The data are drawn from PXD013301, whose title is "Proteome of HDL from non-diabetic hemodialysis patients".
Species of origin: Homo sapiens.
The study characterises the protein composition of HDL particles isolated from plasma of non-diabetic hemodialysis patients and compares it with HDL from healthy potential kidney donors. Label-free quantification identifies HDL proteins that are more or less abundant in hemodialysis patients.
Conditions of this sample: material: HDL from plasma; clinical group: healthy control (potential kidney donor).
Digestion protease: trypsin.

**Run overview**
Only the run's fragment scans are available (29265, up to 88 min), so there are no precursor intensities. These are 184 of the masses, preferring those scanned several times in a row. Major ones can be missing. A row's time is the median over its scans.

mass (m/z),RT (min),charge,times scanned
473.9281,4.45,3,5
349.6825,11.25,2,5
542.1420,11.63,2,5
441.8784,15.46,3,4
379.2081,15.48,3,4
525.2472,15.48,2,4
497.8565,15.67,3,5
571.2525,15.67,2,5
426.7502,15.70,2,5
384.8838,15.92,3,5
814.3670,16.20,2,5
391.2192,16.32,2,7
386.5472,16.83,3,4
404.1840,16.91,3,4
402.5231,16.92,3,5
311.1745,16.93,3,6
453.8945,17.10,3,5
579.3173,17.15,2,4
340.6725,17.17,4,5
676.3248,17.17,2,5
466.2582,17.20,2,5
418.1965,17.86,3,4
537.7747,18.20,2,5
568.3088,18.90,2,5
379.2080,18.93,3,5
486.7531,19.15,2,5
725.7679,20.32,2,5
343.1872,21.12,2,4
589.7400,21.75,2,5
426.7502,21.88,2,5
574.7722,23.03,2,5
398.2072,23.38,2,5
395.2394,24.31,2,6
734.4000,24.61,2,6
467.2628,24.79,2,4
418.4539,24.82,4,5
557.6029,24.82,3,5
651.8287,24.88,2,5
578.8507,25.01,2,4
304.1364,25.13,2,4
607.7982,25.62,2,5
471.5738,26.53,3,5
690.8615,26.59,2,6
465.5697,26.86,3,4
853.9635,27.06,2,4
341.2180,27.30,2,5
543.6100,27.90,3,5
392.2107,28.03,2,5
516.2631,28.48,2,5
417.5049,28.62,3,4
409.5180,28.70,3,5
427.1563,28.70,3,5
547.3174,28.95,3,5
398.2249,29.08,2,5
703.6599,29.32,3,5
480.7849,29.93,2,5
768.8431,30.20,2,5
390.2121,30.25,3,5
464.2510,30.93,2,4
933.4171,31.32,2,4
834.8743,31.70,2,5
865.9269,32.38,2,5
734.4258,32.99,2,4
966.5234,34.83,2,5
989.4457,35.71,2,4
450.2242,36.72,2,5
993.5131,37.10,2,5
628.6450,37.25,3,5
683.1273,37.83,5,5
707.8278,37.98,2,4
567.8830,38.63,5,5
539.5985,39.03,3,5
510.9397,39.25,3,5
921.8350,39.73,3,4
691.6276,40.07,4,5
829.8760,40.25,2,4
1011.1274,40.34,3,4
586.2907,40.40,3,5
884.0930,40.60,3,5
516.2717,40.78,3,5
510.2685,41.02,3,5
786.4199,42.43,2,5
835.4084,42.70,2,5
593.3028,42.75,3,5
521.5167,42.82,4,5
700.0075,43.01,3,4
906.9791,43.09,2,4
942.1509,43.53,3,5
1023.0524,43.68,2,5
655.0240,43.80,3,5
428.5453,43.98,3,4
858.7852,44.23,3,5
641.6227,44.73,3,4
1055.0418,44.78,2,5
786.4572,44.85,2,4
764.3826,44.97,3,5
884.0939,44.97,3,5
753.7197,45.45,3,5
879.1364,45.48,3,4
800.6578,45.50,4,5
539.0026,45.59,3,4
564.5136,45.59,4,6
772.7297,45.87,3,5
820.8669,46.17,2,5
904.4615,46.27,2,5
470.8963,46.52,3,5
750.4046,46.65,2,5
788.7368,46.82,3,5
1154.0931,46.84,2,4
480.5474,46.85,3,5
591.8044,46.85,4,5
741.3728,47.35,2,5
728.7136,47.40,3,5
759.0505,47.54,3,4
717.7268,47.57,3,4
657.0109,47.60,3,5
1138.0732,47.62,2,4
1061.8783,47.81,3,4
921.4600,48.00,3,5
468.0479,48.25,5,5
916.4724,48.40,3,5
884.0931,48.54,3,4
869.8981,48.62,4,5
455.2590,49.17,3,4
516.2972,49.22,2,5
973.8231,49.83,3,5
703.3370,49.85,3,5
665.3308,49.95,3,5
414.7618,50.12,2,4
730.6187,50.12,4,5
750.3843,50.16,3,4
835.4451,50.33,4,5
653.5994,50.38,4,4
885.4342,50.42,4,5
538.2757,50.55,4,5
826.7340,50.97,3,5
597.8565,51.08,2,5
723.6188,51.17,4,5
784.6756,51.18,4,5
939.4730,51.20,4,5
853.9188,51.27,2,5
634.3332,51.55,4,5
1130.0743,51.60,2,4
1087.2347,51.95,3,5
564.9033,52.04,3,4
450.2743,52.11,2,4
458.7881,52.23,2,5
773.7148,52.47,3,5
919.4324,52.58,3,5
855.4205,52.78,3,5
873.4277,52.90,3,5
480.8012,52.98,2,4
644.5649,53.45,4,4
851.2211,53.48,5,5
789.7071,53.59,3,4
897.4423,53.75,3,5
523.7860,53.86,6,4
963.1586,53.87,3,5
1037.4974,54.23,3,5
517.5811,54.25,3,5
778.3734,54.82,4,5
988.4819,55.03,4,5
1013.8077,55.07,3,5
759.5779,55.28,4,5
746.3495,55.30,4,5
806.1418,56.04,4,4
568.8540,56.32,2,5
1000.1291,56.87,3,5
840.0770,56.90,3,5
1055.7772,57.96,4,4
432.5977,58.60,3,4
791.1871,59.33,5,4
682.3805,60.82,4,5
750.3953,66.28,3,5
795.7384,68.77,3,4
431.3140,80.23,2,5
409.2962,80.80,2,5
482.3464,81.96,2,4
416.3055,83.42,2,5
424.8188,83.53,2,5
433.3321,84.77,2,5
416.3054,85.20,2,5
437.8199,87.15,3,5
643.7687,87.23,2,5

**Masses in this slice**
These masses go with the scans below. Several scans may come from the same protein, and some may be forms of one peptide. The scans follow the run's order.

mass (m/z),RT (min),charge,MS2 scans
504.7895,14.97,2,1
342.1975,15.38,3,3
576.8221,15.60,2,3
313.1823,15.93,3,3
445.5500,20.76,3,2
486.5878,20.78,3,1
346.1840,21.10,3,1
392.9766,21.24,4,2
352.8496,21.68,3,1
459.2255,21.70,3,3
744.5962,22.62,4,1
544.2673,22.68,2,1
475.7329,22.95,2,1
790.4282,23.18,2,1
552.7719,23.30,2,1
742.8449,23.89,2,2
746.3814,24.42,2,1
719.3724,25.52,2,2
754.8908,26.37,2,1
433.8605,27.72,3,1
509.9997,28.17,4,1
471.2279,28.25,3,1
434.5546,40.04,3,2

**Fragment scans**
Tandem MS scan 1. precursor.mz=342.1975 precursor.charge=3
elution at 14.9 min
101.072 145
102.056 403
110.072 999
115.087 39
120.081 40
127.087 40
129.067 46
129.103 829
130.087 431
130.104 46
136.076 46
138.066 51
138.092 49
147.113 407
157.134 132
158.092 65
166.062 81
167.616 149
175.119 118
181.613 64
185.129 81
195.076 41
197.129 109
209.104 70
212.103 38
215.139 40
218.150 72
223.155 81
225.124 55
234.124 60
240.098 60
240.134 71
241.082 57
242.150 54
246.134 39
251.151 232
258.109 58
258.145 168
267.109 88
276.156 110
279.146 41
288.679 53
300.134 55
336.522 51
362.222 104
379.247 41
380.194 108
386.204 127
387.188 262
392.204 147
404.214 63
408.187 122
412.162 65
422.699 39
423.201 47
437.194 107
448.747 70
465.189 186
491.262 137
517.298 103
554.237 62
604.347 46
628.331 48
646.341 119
Assignment: KLHELQEK (99%)
Source protein: Apolipoprotein A-I (APOA1, P02647)
Peak identities: imm Q 101.072; imm E 102.056; imm H 110.072; y1-H2O 129.103; y1-NH3 130.087; y1-H2O isotope 130.104; y1 147.113; b3-NH3^2+ 181.613; LH-CO internal 223.155; QE-H2O internal 240.098; LQ internal 242.150; b4-NH3^2+ 246.134; LH internal 251.151; QE internal 258.109; y2-H2O 258.145; HE internal 267.109; y2 276.156; p-NH3^3+ 336.522; b3-NH3 362.222; b3 379.247; LHE internal 380.194; y3-H2O 386.204; y3-NH3 387.188; y6^2+ 392.204; y3 404.214; y7^2+ 448.747; b4-NH3 491.262; y4 517.298; b5-NH3 604.347; y5-H2O 628.331; y5 646.341

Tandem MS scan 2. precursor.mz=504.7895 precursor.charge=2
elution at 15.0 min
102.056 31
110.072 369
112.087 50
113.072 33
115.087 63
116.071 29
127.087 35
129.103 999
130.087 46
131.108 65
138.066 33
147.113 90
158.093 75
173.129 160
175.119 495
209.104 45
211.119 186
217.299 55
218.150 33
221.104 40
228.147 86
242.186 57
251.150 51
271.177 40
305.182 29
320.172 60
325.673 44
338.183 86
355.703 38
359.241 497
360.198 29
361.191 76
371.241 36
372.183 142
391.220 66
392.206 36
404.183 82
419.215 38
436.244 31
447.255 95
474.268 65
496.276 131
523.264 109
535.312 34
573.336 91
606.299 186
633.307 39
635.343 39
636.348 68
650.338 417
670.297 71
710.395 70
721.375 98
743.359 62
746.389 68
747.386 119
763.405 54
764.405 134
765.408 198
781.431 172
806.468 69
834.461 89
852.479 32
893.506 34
Assignment: ARAHVDALR (99%)
Source protein: Apolipoprotein A-I (APOA1, P02647)
Peak identities: imm H 110.072; imm R-NH3 112.087; y1-NH3 158.093; y1 175.119; AH internal 209.104; b2-NH3 211.119; b2 228.147; y2-NH3 271.177; b6^2+ 325.673; y6^2+ 355.703; y3 359.241; b7^2+ 361.191; y7^2+ 391.220; b4-NH3 419.215; b4 436.244; y4 474.268; p-NH3^2+ 496.276; b5 535.312; y5 573.336; b6-NH3 633.307; b6 650.338; y6 710.395; b7 721.375; y7-NH3 764.405; y7 781.431; a8 806.468; b8 834.461

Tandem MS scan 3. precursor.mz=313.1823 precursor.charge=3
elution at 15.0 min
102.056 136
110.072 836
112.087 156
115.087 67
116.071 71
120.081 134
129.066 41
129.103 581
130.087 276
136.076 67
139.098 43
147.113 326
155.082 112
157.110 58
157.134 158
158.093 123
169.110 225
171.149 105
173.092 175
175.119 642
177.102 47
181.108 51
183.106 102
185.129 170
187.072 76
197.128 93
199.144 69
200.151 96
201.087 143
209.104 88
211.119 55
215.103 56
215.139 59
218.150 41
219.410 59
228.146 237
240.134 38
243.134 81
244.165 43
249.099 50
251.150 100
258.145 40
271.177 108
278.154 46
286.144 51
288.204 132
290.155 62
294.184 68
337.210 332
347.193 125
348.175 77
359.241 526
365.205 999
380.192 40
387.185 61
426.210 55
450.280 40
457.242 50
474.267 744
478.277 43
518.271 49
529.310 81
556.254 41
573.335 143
Against scan 2, the neutral mass is about 71.04 Da lighter. The peaks in common include that scan's y1, y3, y4 and y5. Shifted by that mass, divided by the ion's charge: scan 2's b4 to 365.205 (b3 here), b6^2+ to 290.155 (b5^2+ here).
Assignment: RAHVDALR (99%)
Source protein: Apolipoprotein A-I (APOA1, P02647)
Peak identities: imm H 110.072; imm R-NH3 112.087; y1-H2O 157.110; AL-CO internal 157.134; y1-NH3 158.093; y1 175.119; AH-CO internal 181.108; b3^2+ 183.106; AL internal 185.129; DA internal 187.072; a2 200.151; AH internal 209.104; b2-NH3 211.119; VD internal 215.103; b2 228.146; y2-NH3 271.177; y2 288.204; b5^2+ 290.155; a3 337.210; b3-H2O 347.193; b3-NH3 348.175; y3 359.241; b3 365.205; y4-NH3 457.242; y4 474.267; y5 573.335

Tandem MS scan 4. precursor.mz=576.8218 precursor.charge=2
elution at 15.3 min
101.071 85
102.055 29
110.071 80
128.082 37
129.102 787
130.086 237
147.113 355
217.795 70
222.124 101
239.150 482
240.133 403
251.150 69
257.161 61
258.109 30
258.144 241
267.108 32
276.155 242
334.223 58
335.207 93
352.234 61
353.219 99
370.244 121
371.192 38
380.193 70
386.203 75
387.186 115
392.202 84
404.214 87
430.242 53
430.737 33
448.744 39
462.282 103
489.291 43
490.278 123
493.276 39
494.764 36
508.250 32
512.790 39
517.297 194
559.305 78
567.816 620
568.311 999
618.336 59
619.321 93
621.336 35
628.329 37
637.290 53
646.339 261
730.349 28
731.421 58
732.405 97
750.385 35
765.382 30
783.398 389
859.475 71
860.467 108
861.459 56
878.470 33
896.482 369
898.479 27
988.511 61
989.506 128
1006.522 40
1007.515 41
Compared with scan 1, this peptide measures about 128.06 Da heavier. Shared peaks include that scan's y1, y2, y3, y4, y5, y6^2+ and y7^2+.
Assignment: QKLHELQEK (99%)
Source protein: Apolipoprotein A-I (APOA1, P02647)
Peak identities: a1 101.071; imm E 102.055; imm H 110.071; y1-H2O 129.102; y1-NH3 130.086; y1 147.113; b2-H2O 239.150; b2-NH3 240.133; LH internal 251.150; b2 257.161; QE internal 258.109; y2-H2O 258.144; HE internal 267.108; y2 276.155; b3-H2O 352.234; b3-NH3 353.219; b3 370.244; ELQ internal 371.192; LHE internal 380.193; y3-H2O 386.203; y3-NH3 387.186; y6^2+ 392.202; y3 404.214; b7-H2O^2+ 430.242; b7-NH3^2+ 430.737; y7^2+ 448.744; b4-H2O 489.291; b4-NH3 490.278; LHEL internal 493.276; b8-H2O^2+ 494.764; HELQ internal 508.250; y8^2+ 512.790; y4 517.297; p-H2O^2+ 567.816; p-NH3^2+ 568.311; b5-H2O 618.336; b5-NH3 619.321; y5-H2O 628.329; y5 646.339; b6-H2O 731.421; b6-NH3 732.405; y6-H2O 765.382; y6 783.398; b7-H2O 859.475; b7-NH3 860.467; y7-H2O 878.470; y7 896.482; b8-H2O 988.511; b8-NH3 989.506; b8 1006.522

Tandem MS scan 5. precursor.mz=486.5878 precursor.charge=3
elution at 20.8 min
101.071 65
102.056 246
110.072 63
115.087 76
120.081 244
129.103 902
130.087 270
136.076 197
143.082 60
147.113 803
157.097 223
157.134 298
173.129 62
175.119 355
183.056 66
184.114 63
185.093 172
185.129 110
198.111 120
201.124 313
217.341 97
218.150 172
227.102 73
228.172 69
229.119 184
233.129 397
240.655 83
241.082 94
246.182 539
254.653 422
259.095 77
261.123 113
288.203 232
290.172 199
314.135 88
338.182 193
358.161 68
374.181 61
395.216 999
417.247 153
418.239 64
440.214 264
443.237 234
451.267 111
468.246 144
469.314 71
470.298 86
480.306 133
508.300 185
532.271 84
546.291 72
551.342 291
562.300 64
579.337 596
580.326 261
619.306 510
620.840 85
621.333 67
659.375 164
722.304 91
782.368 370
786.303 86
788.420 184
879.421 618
Assignment: RTHLAPYSDELR (99%)
Source protein: Apolipoprotein A-I (APOA1, P02647)
Peak identities: imm E 102.056; imm H 110.072; imm Y 136.076; LA-CO internal 157.134; y1 175.119; LA internal 185.129; b3^2+ 198.111; PY-CO internal 233.129; b4^2+ 254.653; PY internal 261.123; y2 288.203; b5^2+ 290.172; DEL internal 358.161; b3 395.216; y3 417.247; y7^2+ 440.214; a4 480.306; b4 508.300; y4 532.271; a5 551.342; b5 579.337; y5 619.306; y6 782.368; y7 879.421

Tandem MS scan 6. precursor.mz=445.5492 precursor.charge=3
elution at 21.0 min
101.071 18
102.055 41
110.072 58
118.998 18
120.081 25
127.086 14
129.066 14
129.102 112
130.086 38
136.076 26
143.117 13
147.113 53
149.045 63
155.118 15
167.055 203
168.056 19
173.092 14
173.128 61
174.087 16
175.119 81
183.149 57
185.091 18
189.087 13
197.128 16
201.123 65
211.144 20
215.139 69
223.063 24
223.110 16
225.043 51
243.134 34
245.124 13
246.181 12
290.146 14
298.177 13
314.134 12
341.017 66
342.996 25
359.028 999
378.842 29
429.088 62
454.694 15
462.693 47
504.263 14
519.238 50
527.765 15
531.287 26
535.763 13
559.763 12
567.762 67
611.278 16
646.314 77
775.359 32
Assignment: LSPLGEEM(diox)RDR (35%)
Source protein: Apolipoprotein A-I (APOA1, P02647), if the peptide is right
Peak identities: imm E 102.055; a2 173.128; y1 175.119; b2 201.123; y2 290.146; b3 298.177; y9^3+ 378.842; y7^2+ 462.693; y8^2+ 519.238; y9^2+ 567.762; y10^2+ 611.278

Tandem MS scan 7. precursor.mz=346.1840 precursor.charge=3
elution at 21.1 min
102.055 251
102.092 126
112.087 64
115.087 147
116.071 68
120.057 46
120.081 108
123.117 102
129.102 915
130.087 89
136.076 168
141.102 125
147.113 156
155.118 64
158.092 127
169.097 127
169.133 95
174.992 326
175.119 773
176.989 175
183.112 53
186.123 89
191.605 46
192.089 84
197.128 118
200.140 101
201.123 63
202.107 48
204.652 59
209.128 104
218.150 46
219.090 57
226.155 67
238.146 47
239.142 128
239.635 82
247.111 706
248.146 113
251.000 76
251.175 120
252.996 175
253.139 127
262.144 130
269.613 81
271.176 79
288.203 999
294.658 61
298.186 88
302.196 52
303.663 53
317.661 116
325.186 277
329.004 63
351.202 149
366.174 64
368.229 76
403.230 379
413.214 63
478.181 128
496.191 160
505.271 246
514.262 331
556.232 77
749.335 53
Assignment: AKPALEDLR plus an aluminium ion in place of three protons (+23.958 Da), site not determined (90%)
Source protein: Apolipoprotein A-I (APOA1, P02647)
Peak identities: imm R-NH3 112.087; y1-NH3 158.092; y1 175.119; b2-NH3 183.112; b2 200.140; y4-H2O^2+ 269.613; y2-NH3 271.176; y2 288.203; b6^2+ 317.661; b4-NH3 351.202; b4 368.229; y3 403.230; y4 556.232; b7 749.335

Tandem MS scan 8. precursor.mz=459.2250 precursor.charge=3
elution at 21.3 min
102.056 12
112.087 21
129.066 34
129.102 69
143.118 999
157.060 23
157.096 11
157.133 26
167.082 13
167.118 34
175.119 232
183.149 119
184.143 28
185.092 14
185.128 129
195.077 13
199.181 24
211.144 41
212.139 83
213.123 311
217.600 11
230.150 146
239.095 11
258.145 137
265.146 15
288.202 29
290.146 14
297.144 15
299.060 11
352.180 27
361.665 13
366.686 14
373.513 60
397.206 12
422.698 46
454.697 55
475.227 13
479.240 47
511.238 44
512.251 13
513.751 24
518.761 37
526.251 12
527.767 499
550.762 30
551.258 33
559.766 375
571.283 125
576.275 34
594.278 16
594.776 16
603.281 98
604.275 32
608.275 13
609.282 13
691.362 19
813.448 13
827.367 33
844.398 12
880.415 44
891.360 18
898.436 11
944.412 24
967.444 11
Assignment: unknown

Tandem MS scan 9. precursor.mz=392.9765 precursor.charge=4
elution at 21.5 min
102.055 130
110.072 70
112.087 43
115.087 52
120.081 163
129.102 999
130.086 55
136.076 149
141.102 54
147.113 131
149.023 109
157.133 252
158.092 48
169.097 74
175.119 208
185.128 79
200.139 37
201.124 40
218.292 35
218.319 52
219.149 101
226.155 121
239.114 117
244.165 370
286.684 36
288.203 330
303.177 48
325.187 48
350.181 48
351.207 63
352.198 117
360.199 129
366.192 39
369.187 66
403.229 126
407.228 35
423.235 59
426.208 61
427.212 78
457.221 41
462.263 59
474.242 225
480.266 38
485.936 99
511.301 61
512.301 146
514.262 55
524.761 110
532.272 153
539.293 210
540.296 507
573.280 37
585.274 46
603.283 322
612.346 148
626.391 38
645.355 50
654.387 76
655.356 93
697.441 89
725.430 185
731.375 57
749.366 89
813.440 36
Assignment: LAARLEALKENGGAR (99%)
Source protein: Apolipoprotein A-I (APOA1, P02647)
Peak identities: imm E 102.055; imm R-NH3 112.087; a2 157.133; y1-NH3 158.092; y1 175.119; b2 185.128; y3 303.177; y4 360.199; y7^2+ 366.192; y13^3+ 462.263; y5 474.242; y14^3+ 485.936; y10-NH3^2+ 514.262; y6-H2O 585.274; y6 603.283; b6 654.387; b7 725.430; y7 731.375

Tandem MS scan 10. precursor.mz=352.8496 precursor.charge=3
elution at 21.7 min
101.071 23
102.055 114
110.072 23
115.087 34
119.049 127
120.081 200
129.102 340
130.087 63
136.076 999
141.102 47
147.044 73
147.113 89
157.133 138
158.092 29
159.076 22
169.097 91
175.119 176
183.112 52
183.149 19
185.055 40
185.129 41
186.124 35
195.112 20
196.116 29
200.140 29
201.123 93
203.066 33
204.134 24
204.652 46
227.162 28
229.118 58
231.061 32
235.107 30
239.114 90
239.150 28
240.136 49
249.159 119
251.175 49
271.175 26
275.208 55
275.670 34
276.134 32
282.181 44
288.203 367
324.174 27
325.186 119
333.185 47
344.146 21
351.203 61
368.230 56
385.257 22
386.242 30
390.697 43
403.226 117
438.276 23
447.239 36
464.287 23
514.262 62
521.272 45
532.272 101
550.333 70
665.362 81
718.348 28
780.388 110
Assignment: YLDDFQKK (99%)
Source protein: Apolipoprotein A-I (APOA1, P02647)
Peak identities: imm Q 101.071; imm F 120.081; y1-H2O 129.102; y1-NH3 130.087; imm Y 136.076; y1 147.113; a2 249.159; y2 275.208; y4^2+ 275.670; y5^2+ 333.185; LDD internal 344.146; y3-H2O 385.257; y3-NH3 386.242; y6^2+ 390.697; y7^2+ 447.239; y4 550.333; y5 665.362; y6 780.388

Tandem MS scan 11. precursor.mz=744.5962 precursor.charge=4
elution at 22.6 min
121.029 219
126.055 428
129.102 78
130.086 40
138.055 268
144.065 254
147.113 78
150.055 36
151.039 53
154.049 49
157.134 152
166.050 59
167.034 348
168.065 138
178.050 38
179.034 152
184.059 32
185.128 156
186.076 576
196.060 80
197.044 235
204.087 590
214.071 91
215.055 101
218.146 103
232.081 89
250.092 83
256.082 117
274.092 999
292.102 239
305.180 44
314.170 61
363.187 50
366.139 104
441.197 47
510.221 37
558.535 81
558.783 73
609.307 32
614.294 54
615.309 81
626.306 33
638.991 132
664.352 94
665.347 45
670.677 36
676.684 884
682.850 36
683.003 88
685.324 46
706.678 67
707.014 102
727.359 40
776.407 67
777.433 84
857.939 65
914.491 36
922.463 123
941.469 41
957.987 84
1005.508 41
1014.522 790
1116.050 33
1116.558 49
Assignment: LAEYHAKATEHLSTLSEK plus O-linked sugar of composition HexNAc1Hex1NeuAc2 (+947.323 Da), site not determined (90%)
Source protein: Apolipoprotein A-I (APOA1, P02647)
Peak identities: y1-H2O 129.102; y1-NH3 130.086; HexNAc fragment oxonium 138.055; HexNAc fragment oxonium 144.065; y1 147.113; a2 157.134; HexNAc-2H2O oxonium 168.065; b2 185.128; HexNAc-H2O oxonium 186.076; HexNAc oxonium 204.087; NeuAc-H2O oxonium 274.092; NeuAc oxonium 292.102; b3 314.170; y3 363.187; HexHexNAc oxonium 366.139; Y1^4+ 558.535; Y1^4+ isotope 558.783; b5 614.294; y16^3+ 615.309; b11^2+ 626.306; y17^3+ 638.991; y6 664.352; Y0^3+ 676.684; b12^2+ 682.850; b6 685.324; y14^2+ 776.407; y7 777.433; y15^2+ 857.939; y8 914.491; y16^2+ 922.463; b17^2+ 941.469; y17^2+ 957.987; Y0^2+ 1014.522; Y1^2+ 1116.050; Y1^2+ isotope 1116.558

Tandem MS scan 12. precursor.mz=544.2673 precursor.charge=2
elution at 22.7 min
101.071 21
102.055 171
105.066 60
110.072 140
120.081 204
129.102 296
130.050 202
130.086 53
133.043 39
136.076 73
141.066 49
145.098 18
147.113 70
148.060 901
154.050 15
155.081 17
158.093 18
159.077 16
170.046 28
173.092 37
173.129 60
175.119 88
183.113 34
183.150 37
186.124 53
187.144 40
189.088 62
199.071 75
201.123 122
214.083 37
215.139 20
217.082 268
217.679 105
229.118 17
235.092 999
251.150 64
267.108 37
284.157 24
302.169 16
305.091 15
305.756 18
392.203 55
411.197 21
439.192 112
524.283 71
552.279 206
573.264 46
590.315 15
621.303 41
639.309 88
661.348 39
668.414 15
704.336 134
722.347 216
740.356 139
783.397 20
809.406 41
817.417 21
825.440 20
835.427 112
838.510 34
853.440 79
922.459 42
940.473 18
Assignment: ATEHLSTLSE (99%)
Source protein: Apolipoprotein A-I (APOA1, P02647)
Peak identities: imm E 102.055; imm H 110.072; y1-H2O 130.050; a2 145.098; y1 148.060; b2-H2O 155.081; b2 173.092; LS-CO internal 173.129; LS-H2O internal 183.113; TL-CO internal 187.144; ST internal 189.088; LS internal 201.123; TL internal 215.139; y2-H2O 217.082; y2 235.092; HL internal 251.150; EH internal 267.108; LST internal 302.169; a4 411.197; b4 439.192; a5 524.283; b5 552.279; b6-H2O 621.303; b6 639.309; b7-H2O 722.347; b7 740.356; b8-H2O 835.427; b8 853.440; b9-H2O 922.459; b9 940.473

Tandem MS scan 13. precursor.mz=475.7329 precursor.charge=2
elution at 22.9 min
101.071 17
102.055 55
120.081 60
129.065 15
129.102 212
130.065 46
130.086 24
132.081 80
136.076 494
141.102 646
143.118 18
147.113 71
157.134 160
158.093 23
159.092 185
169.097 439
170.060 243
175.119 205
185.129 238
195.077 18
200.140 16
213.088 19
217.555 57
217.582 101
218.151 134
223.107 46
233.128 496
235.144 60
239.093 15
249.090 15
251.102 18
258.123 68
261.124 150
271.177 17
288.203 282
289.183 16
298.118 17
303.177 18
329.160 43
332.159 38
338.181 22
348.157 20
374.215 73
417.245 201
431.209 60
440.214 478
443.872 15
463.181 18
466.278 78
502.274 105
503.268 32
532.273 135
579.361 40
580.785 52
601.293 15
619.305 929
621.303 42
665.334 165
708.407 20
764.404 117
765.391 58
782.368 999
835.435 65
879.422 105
Compared with scan 5, this peptide measures about 507.29 Da lighter. Shared peaks include scan 5's y1, y2, y3, y4, y5, y6, y7 and y7^2+.
Assignment: APYSDELR (99%)
Source protein: Apolipoprotein A-I (APOA1, P02647)
Peak identities: imm E 102.055; imm Y 136.076; a2 141.102; y1-NH3 158.093; b2 169.097; y1 175.119; YS-CO internal 223.107; PY-CO internal 233.128; YS internal 251.102; PY internal 261.124; y2-NH3 271.177; y2 288.203; b3 332.159; PYS internal 348.157; y3 417.245; y7-H2O^2+ 431.209; y7^2+ 440.214; PYSD internal 463.181; y4 532.273; y5-H2O 601.293; y5 619.305; y6 782.368; y7 879.422

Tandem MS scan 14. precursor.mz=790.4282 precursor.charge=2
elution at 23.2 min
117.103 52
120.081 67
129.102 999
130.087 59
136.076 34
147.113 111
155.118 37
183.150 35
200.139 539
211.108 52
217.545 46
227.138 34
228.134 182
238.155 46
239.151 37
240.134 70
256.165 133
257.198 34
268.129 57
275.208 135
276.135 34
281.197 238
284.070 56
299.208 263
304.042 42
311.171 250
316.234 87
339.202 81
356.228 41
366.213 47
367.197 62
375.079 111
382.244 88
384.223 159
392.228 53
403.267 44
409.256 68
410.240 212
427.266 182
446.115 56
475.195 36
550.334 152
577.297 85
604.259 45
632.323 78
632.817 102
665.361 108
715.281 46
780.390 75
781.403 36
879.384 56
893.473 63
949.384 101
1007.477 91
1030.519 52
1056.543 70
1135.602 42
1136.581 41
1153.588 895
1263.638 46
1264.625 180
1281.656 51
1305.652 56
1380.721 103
Relative to scan 10, the neutral mass is about 523.31 Da heavier. Shared peaks include scan 10's y1, y2, y4, y5 and y6.
Assignment: AKVQPYLDDFQKK (99%)
Source protein: Apolipoprotein A-I (APOA1, P02647)
Peak identities: imm F 120.081; y1-H2O 129.102; y1-NH3 130.087; imm Y 136.076; y1 147.113; b2 200.139; VQ internal 228.134; y2-H2O 257.198; y2 275.208; FQ internal 276.135; b3-H2O 281.197; b3 299.208; KVQ internal 356.228; y3 403.267; b4-H2O 409.256; b4-NH3 410.240; b4 427.266; y4 550.334; y9^2+ 577.297; PYLDD internal 604.259; y10-H2O^2+ 632.323; y10-NH3^2+ 632.817; y5 665.361; y6 780.390; y7 893.473; b9 1030.519; y8 1056.543; y9 1153.588; y10-H2O 1263.638; y10-NH3 1264.625; y10 1281.656; b11 1305.652; y11 1380.721

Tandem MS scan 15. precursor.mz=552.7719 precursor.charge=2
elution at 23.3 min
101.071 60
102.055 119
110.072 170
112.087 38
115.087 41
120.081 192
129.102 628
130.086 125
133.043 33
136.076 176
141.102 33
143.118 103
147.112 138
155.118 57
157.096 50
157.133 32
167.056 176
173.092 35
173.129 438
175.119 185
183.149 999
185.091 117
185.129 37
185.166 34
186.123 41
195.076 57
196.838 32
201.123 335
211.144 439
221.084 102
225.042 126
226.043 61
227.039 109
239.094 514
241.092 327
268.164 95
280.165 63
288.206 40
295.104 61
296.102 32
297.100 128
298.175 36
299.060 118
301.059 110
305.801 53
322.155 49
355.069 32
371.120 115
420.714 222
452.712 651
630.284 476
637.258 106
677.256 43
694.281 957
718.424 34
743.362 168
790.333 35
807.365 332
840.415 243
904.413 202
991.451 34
Assignment: LSPLGE(cam)EM(ox)R (40%); alternatively LSPLGEE(cam)M(ox)R (30%)
Source protein: Apolipoprotein A-I (APOA1, P02647), if the peptide is right
Peak identities under the best match: imm E 102.055; imm R-NH3 112.087; a2 173.129; y1 175.119; b2 201.123; PLG internal 268.164; b3-H2O 280.165; b3 298.175; y2 322.155; y7-CH4SO^2+ 420.714; y7^2+ 452.712; y5-CH4SO 630.284; y4 637.258; y5-NH3 677.256; y5 694.281; y6-CH4SO 743.362; y6-NH3 790.333; y6 807.365; y7-CH4SO 840.415; y7 904.413; y8 991.451

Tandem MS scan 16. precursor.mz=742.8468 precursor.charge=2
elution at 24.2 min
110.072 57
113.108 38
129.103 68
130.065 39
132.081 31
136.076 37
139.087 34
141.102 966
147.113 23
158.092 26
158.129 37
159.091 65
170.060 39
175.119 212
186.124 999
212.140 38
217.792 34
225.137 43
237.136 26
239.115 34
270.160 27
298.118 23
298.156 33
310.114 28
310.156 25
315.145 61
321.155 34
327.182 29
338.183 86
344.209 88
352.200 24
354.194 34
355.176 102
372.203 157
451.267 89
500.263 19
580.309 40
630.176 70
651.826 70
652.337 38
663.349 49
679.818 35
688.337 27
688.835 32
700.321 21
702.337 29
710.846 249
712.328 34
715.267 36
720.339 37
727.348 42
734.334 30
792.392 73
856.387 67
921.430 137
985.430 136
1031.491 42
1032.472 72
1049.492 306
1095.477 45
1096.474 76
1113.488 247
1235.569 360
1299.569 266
Assignment: (cam)-KWQEEM(ox)ELYR (70%); alternatively K(cam)WQEEM(ox)ELYR (20%)
Source protein: Apolipoprotein A-I (APOA1, P02647)
Peak identities under the best match: imm Y 136.076; y1-NH3 158.092; a1 158.129; imm W 159.091; y1 175.119; b1 186.124; WQ internal 315.145; y2-NH3 321.155; y2 338.183; a2 344.209; b2-H2O 354.194; b2-NH3 355.176; b2 372.203; y3 451.267; b3 500.263; y4 580.309; y5-CH4SO 663.349; p-CH4SO^2+ 710.846; y5 727.348; p-NH3^2+ 734.334; y6-CH4SO 792.392; y6 856.387; y7-CH4SO 921.430; y7 985.430; y8-CH4SO 1049.492; y8-H2O 1095.477; y8 1113.488; y9-CH4SO 1235.569; y9 1299.569

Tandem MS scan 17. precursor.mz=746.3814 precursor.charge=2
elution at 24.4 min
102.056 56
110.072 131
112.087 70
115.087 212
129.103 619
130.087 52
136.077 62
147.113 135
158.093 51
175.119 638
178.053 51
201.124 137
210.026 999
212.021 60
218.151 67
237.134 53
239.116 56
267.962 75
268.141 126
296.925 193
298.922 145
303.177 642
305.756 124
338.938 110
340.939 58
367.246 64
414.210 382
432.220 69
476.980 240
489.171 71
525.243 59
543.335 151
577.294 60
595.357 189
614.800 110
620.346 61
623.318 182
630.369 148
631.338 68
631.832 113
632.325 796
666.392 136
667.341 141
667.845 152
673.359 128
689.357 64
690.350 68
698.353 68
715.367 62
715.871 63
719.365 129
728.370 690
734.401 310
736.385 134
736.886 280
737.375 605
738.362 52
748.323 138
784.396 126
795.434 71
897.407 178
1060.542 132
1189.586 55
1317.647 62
Assignment: VEPLRAELQEGAR plus an aluminium ion in place of three protons (+23.958 Da), site not determined (90%)
Source protein: Apolipoprotein A-I (APOA1, P02647)
Peak identities: imm E 102.056; imm R-NH3 112.087; y1-NH3 158.093; y1 175.119; a2 201.124; y3 303.177; PLR internal 367.246; y4-H2O 414.210; y4 432.220; b5 595.357; b11-H2O^2+ 614.800; y11-H2O^2+ 623.318; y11^2+ 632.325; b6 666.392; y6 673.359; p-H2O^2+ 737.375; y8 897.407; b9 1060.542; b10 1189.586; b12 1317.647

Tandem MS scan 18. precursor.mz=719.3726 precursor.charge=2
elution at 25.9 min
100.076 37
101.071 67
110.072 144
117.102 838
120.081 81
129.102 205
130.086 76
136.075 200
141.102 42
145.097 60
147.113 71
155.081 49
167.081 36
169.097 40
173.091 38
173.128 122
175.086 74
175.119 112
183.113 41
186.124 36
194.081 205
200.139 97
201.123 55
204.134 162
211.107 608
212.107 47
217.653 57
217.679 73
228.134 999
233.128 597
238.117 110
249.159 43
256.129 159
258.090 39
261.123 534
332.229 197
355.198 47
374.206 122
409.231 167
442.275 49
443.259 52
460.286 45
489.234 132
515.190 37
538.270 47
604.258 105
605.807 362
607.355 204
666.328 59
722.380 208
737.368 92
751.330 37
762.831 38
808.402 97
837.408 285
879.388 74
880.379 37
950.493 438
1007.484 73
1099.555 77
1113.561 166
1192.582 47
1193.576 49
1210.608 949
Assignment: VQPYLDDFQK(cam)K (75%)
Source protein: Apolipoprotein A-I (APOA1, P02647), if the peptide is right
Peak identities: imm Q 101.071; imm F 120.081; y1-H2O 129.102; y1-NH3 130.086; imm Y 136.075; y1 147.113; a2 200.139; b2-NH3 211.107; b2 228.134; PY-CO internal 233.128; PY internal 261.123; y2 332.229; PYL internal 374.206; y3-H2O 442.275; y3-NH3 443.259; y3 460.286; PYLD internal 489.234; PYLDD internal 604.258; y9^2+ 605.807; y4 607.355; y5 722.380; PYLDDF internal 751.330; y6 837.408; y7 950.493; y8 1113.561; y9-NH3 1193.576; y9 1210.608

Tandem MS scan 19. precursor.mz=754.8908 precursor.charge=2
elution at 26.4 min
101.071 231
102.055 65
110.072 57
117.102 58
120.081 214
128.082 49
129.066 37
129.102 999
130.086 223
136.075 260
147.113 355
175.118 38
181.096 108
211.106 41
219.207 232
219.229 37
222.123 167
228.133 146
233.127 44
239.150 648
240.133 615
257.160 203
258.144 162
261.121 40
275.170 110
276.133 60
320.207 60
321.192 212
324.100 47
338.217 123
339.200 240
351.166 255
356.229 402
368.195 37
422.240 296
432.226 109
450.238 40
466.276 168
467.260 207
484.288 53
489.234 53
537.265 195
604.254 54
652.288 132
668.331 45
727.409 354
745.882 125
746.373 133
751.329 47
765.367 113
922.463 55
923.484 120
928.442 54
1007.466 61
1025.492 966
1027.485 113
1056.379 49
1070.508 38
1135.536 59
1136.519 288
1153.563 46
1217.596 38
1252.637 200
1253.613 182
Assignment: (cam)-AKVQPYLDDFQK (65%); alternatively AK(cam)VQPYLDDFQK (20%)
Source protein: Apolipoprotein A-I (APOA1, P02647)
Peak identities under the best match: a1 101.071; imm F 120.081; b1 129.066; y1-H2O 129.102; y1-NH3 130.086; imm Y 136.075; y1 147.113; VQ internal 228.133; PY-CO internal 233.127; b2-H2O 239.150; b2-NH3 240.133; b2 257.160; y2-NH3 258.144; PY internal 261.121; y2 275.170; FQ internal 276.133; b3-H2O 338.217; b3-NH3 339.200; b3 356.229; y3 422.240; b4-H2O 466.276; b4-NH3 467.260; b4 484.288; PYLD internal 489.234; y4 537.265; y5 652.288; p-H2O^2+ 745.882; p-NH3^2+ 746.373; PYLDDF internal 751.329; y6 765.367; y7 928.442; y8 1025.492; b9-NH3 1070.508; y9-H2O 1135.536; y9-NH3 1136.519; y9 1153.563; b10-NH3 1217.596; y10 1252.637

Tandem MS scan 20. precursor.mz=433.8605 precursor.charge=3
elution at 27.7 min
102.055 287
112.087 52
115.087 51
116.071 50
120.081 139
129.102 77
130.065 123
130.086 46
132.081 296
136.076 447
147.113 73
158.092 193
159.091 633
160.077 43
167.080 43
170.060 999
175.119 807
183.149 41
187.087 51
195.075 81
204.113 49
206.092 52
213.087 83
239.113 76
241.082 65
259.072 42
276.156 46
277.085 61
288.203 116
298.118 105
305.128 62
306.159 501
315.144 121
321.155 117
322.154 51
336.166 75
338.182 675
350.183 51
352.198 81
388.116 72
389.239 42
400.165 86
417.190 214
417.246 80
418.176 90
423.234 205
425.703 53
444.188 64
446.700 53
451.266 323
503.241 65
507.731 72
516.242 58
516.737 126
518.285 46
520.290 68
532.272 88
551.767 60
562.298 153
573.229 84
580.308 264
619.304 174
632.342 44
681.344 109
Assignment: WQEEM(ox)ELYR (99%)
Source protein: Apolipoprotein A-I (APOA1, P02647)
Peak identities: imm E 102.055; imm R-NH3 112.087; imm Y 136.076; y1-NH3 158.092; imm W 159.091; y1 175.119; EM(ox) internal 277.085; b2-NH3 298.118; b2 315.144; y2-NH3 321.155; y2 338.182; b3 444.188; y3 451.266; y4-H2O 562.298; b4 573.229; y4 580.308
Apparently also in the isolation window: THLAPYSDELR, 3+, precursor 434.55. Ions: b2 239.113; y2 288.203; b3 352.198; y3 417.246; b4 423.234; b5 520.290; y4 532.272; y5 619.304

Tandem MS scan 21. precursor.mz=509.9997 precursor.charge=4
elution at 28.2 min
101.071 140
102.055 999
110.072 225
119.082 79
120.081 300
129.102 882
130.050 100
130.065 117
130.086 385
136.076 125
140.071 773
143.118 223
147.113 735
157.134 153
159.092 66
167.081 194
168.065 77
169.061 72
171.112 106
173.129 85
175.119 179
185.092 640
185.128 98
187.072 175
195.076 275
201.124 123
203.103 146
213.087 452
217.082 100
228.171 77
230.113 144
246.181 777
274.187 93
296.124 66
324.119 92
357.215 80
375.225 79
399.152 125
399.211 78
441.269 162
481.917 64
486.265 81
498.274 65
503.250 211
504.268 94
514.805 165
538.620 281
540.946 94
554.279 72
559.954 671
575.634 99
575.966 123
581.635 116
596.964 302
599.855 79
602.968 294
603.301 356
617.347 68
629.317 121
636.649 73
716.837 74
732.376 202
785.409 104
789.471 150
Assignment: ETEGLRQEM(ox)SKDLEEVK (99%)
Source protein: Apolipoprotein A-I (APOA1, P02647)
Peak identities: imm Q 101.071; a1 102.055; y1-H2O 129.102; y1-NH3 130.086; GL-CO internal 143.118; y1 147.113; EG-H2O internal 169.061; GL internal 171.112; EG internal 187.072; a2 203.103; b2-H2O 213.087; y2-H2O 228.171; y2 246.181; y3-H2O 357.215; y3 375.225; b4-H2O 399.152; y12^3+ 503.250; y4 504.268; y13^3+ 540.946; y14^3+ 559.954; y15^3+ 602.968; y15^3+ isotope 603.301; y5 617.347; y16^3+ 636.649; y6 732.376

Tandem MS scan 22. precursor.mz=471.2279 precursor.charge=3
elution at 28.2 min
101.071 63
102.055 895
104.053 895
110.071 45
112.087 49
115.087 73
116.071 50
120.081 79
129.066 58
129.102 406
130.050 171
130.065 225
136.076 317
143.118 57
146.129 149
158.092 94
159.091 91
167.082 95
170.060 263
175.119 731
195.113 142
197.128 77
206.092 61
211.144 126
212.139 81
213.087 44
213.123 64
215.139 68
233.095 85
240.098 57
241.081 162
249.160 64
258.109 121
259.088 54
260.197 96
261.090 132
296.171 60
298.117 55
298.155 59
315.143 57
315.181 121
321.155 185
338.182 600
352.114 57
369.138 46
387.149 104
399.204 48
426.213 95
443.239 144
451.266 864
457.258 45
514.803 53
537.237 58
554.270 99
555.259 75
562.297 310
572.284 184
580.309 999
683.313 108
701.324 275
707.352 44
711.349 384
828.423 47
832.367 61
Compared with scan 20, the neutral mass is about 112.10 Da heavier. Shared peaks include that scan's y1, y2, y3 and y4.
Assignment: KWQEEMELYR (99%)
Source protein: Apolipoprotein A-I (APOA1, P02647)
Peak identities: imm Q 101.071; imm E 102.055; imm M 104.053; imm R-NH3 112.087; imm Y 136.076; b2^2+ 158.092; imm W 159.091; y1 175.119; EM-CO internal 233.095; QE-H2O internal 240.098; QE internal 258.109; EM internal 261.090; b2-NH3 298.155; WQ internal 315.143; b2 315.181; y2-NH3 321.155; y2 338.182; QEE-H2O internal 369.138; QEE internal 387.149; b3-NH3 426.213; b3 443.239; y3 451.266; MELY internal 537.237; b4-H2O 554.270; b4-NH3 555.259; y4-H2O 562.297; b4 572.284; y4 580.309; b5-H2O 683.313; b5 701.324; y5 711.349; b6 832.367

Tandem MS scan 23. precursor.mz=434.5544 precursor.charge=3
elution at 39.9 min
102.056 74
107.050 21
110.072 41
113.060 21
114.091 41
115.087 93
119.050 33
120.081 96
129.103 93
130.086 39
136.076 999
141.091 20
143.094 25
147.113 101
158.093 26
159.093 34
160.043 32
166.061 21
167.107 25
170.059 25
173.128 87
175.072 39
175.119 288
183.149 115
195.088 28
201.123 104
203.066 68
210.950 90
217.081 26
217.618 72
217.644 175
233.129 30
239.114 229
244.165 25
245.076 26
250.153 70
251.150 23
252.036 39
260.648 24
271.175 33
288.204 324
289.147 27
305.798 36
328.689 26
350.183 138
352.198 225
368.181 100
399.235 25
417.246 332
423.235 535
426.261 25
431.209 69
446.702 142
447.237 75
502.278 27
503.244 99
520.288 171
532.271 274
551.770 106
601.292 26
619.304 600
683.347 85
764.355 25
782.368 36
Compared with scan 5, the neutral mass is about 156.10 Da lighter. The peaks in common include scan 5's y1, y2, y3, y4, y5 and y6. Shifted by that mass: that scan's b3 to 239.114 (b2 here), b4 to 352.198 (b3 here), b5 to 423.235 (b4 here).
Assignment: THLAPYSDELR (99%)
Source protein: Apolipoprotein A-I (APOA1, P02647)
Peak identities: imm E 102.056; imm H 110.072; imm Y 136.076; y1-NH3 158.093; SD-CO internal 175.072; y1 175.119; SD internal 203.066; DE-CO internal 217.081; b2 239.114; DE internal 245.076; HL internal 251.150; b5^2+ 260.648; y2-NH3 271.175; y2 288.204; b3 352.198; y3-H2O 399.235; y3 417.246; b4 423.235; y7-H2O^2+ 431.209; b5-H2O 502.278; b5 520.288; y4 532.271; y5-H2O 601.292; y5 619.304; b6 683.347; y6-H2O 764.355; y6 782.368

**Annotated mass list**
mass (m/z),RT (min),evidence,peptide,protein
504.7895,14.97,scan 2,ARAHVDALR,APOA1
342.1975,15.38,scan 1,KLHELQEK,APOA1
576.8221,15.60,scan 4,QKLHELQEK,APOA1
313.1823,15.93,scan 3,RAHVDALR,APOA1
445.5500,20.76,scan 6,LSPLGEEM(diox)RDR (only a guess),"APOA1, if the peptide is right"
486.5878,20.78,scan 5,RTHLAPYSDELR,APOA1
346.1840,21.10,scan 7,AKPALEDLR with an aluminium ion in place of three protons (+23.958 Da); the site is not settled,APOA1
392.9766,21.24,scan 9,LAARLEALKENGGAR,APOA1
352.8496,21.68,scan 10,YLDDFQKK,APOA1
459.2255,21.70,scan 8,unlabelled,-
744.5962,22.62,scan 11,LAEYHAKATEHLSTLSEK with O-linked sugar of composition HexNAc1Hex1NeuAc2 (+947.323 Da); the site is not settled,APOA1
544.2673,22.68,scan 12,ATEHLSTLSE,APOA1
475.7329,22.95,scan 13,APYSDELR,APOA1
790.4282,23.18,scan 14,AKVQPYLDDFQKK,APOA1
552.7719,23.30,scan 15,LSPLGE(cam)EM(ox)R (only a guess),"APOA1, if the peptide is right"
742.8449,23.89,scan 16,(cam)-KWQEEM(ox)ELYR (site uncertain),APOA1
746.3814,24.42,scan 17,"VEPLRAELQEGAR plus an aluminium ion in place of three protons (+23.958 Da), site not determined",APOA1
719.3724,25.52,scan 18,VQPYLDDFQK(cam)K (uncertain),"APOA1, if the peptide is right"
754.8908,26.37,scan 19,(cam)-AKVQPYLDDFQK (site uncertain),APOA1
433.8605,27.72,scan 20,WQEEM(ox)ELYR,APOA1
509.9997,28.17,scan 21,ETEGLRQEM(ox)SKDLEEVK,APOA1
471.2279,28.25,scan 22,KWQEEMELYR,APOA1
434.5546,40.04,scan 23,THLAPYSDELR,APOA1

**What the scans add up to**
- Scans 1, 2, 3, 4, 5, 7, 9, 10, 11, 12, 13, 14, 16, 17, 19, 20, 21, 22 and 23: 18 peptides of Apolipoprotein A-I (APOA1, P02647). These scans cover residues 102-140, 143-164, 176-195 and 198-239 of its 267 residues. Scans 6, 15 and 18 may belong here too.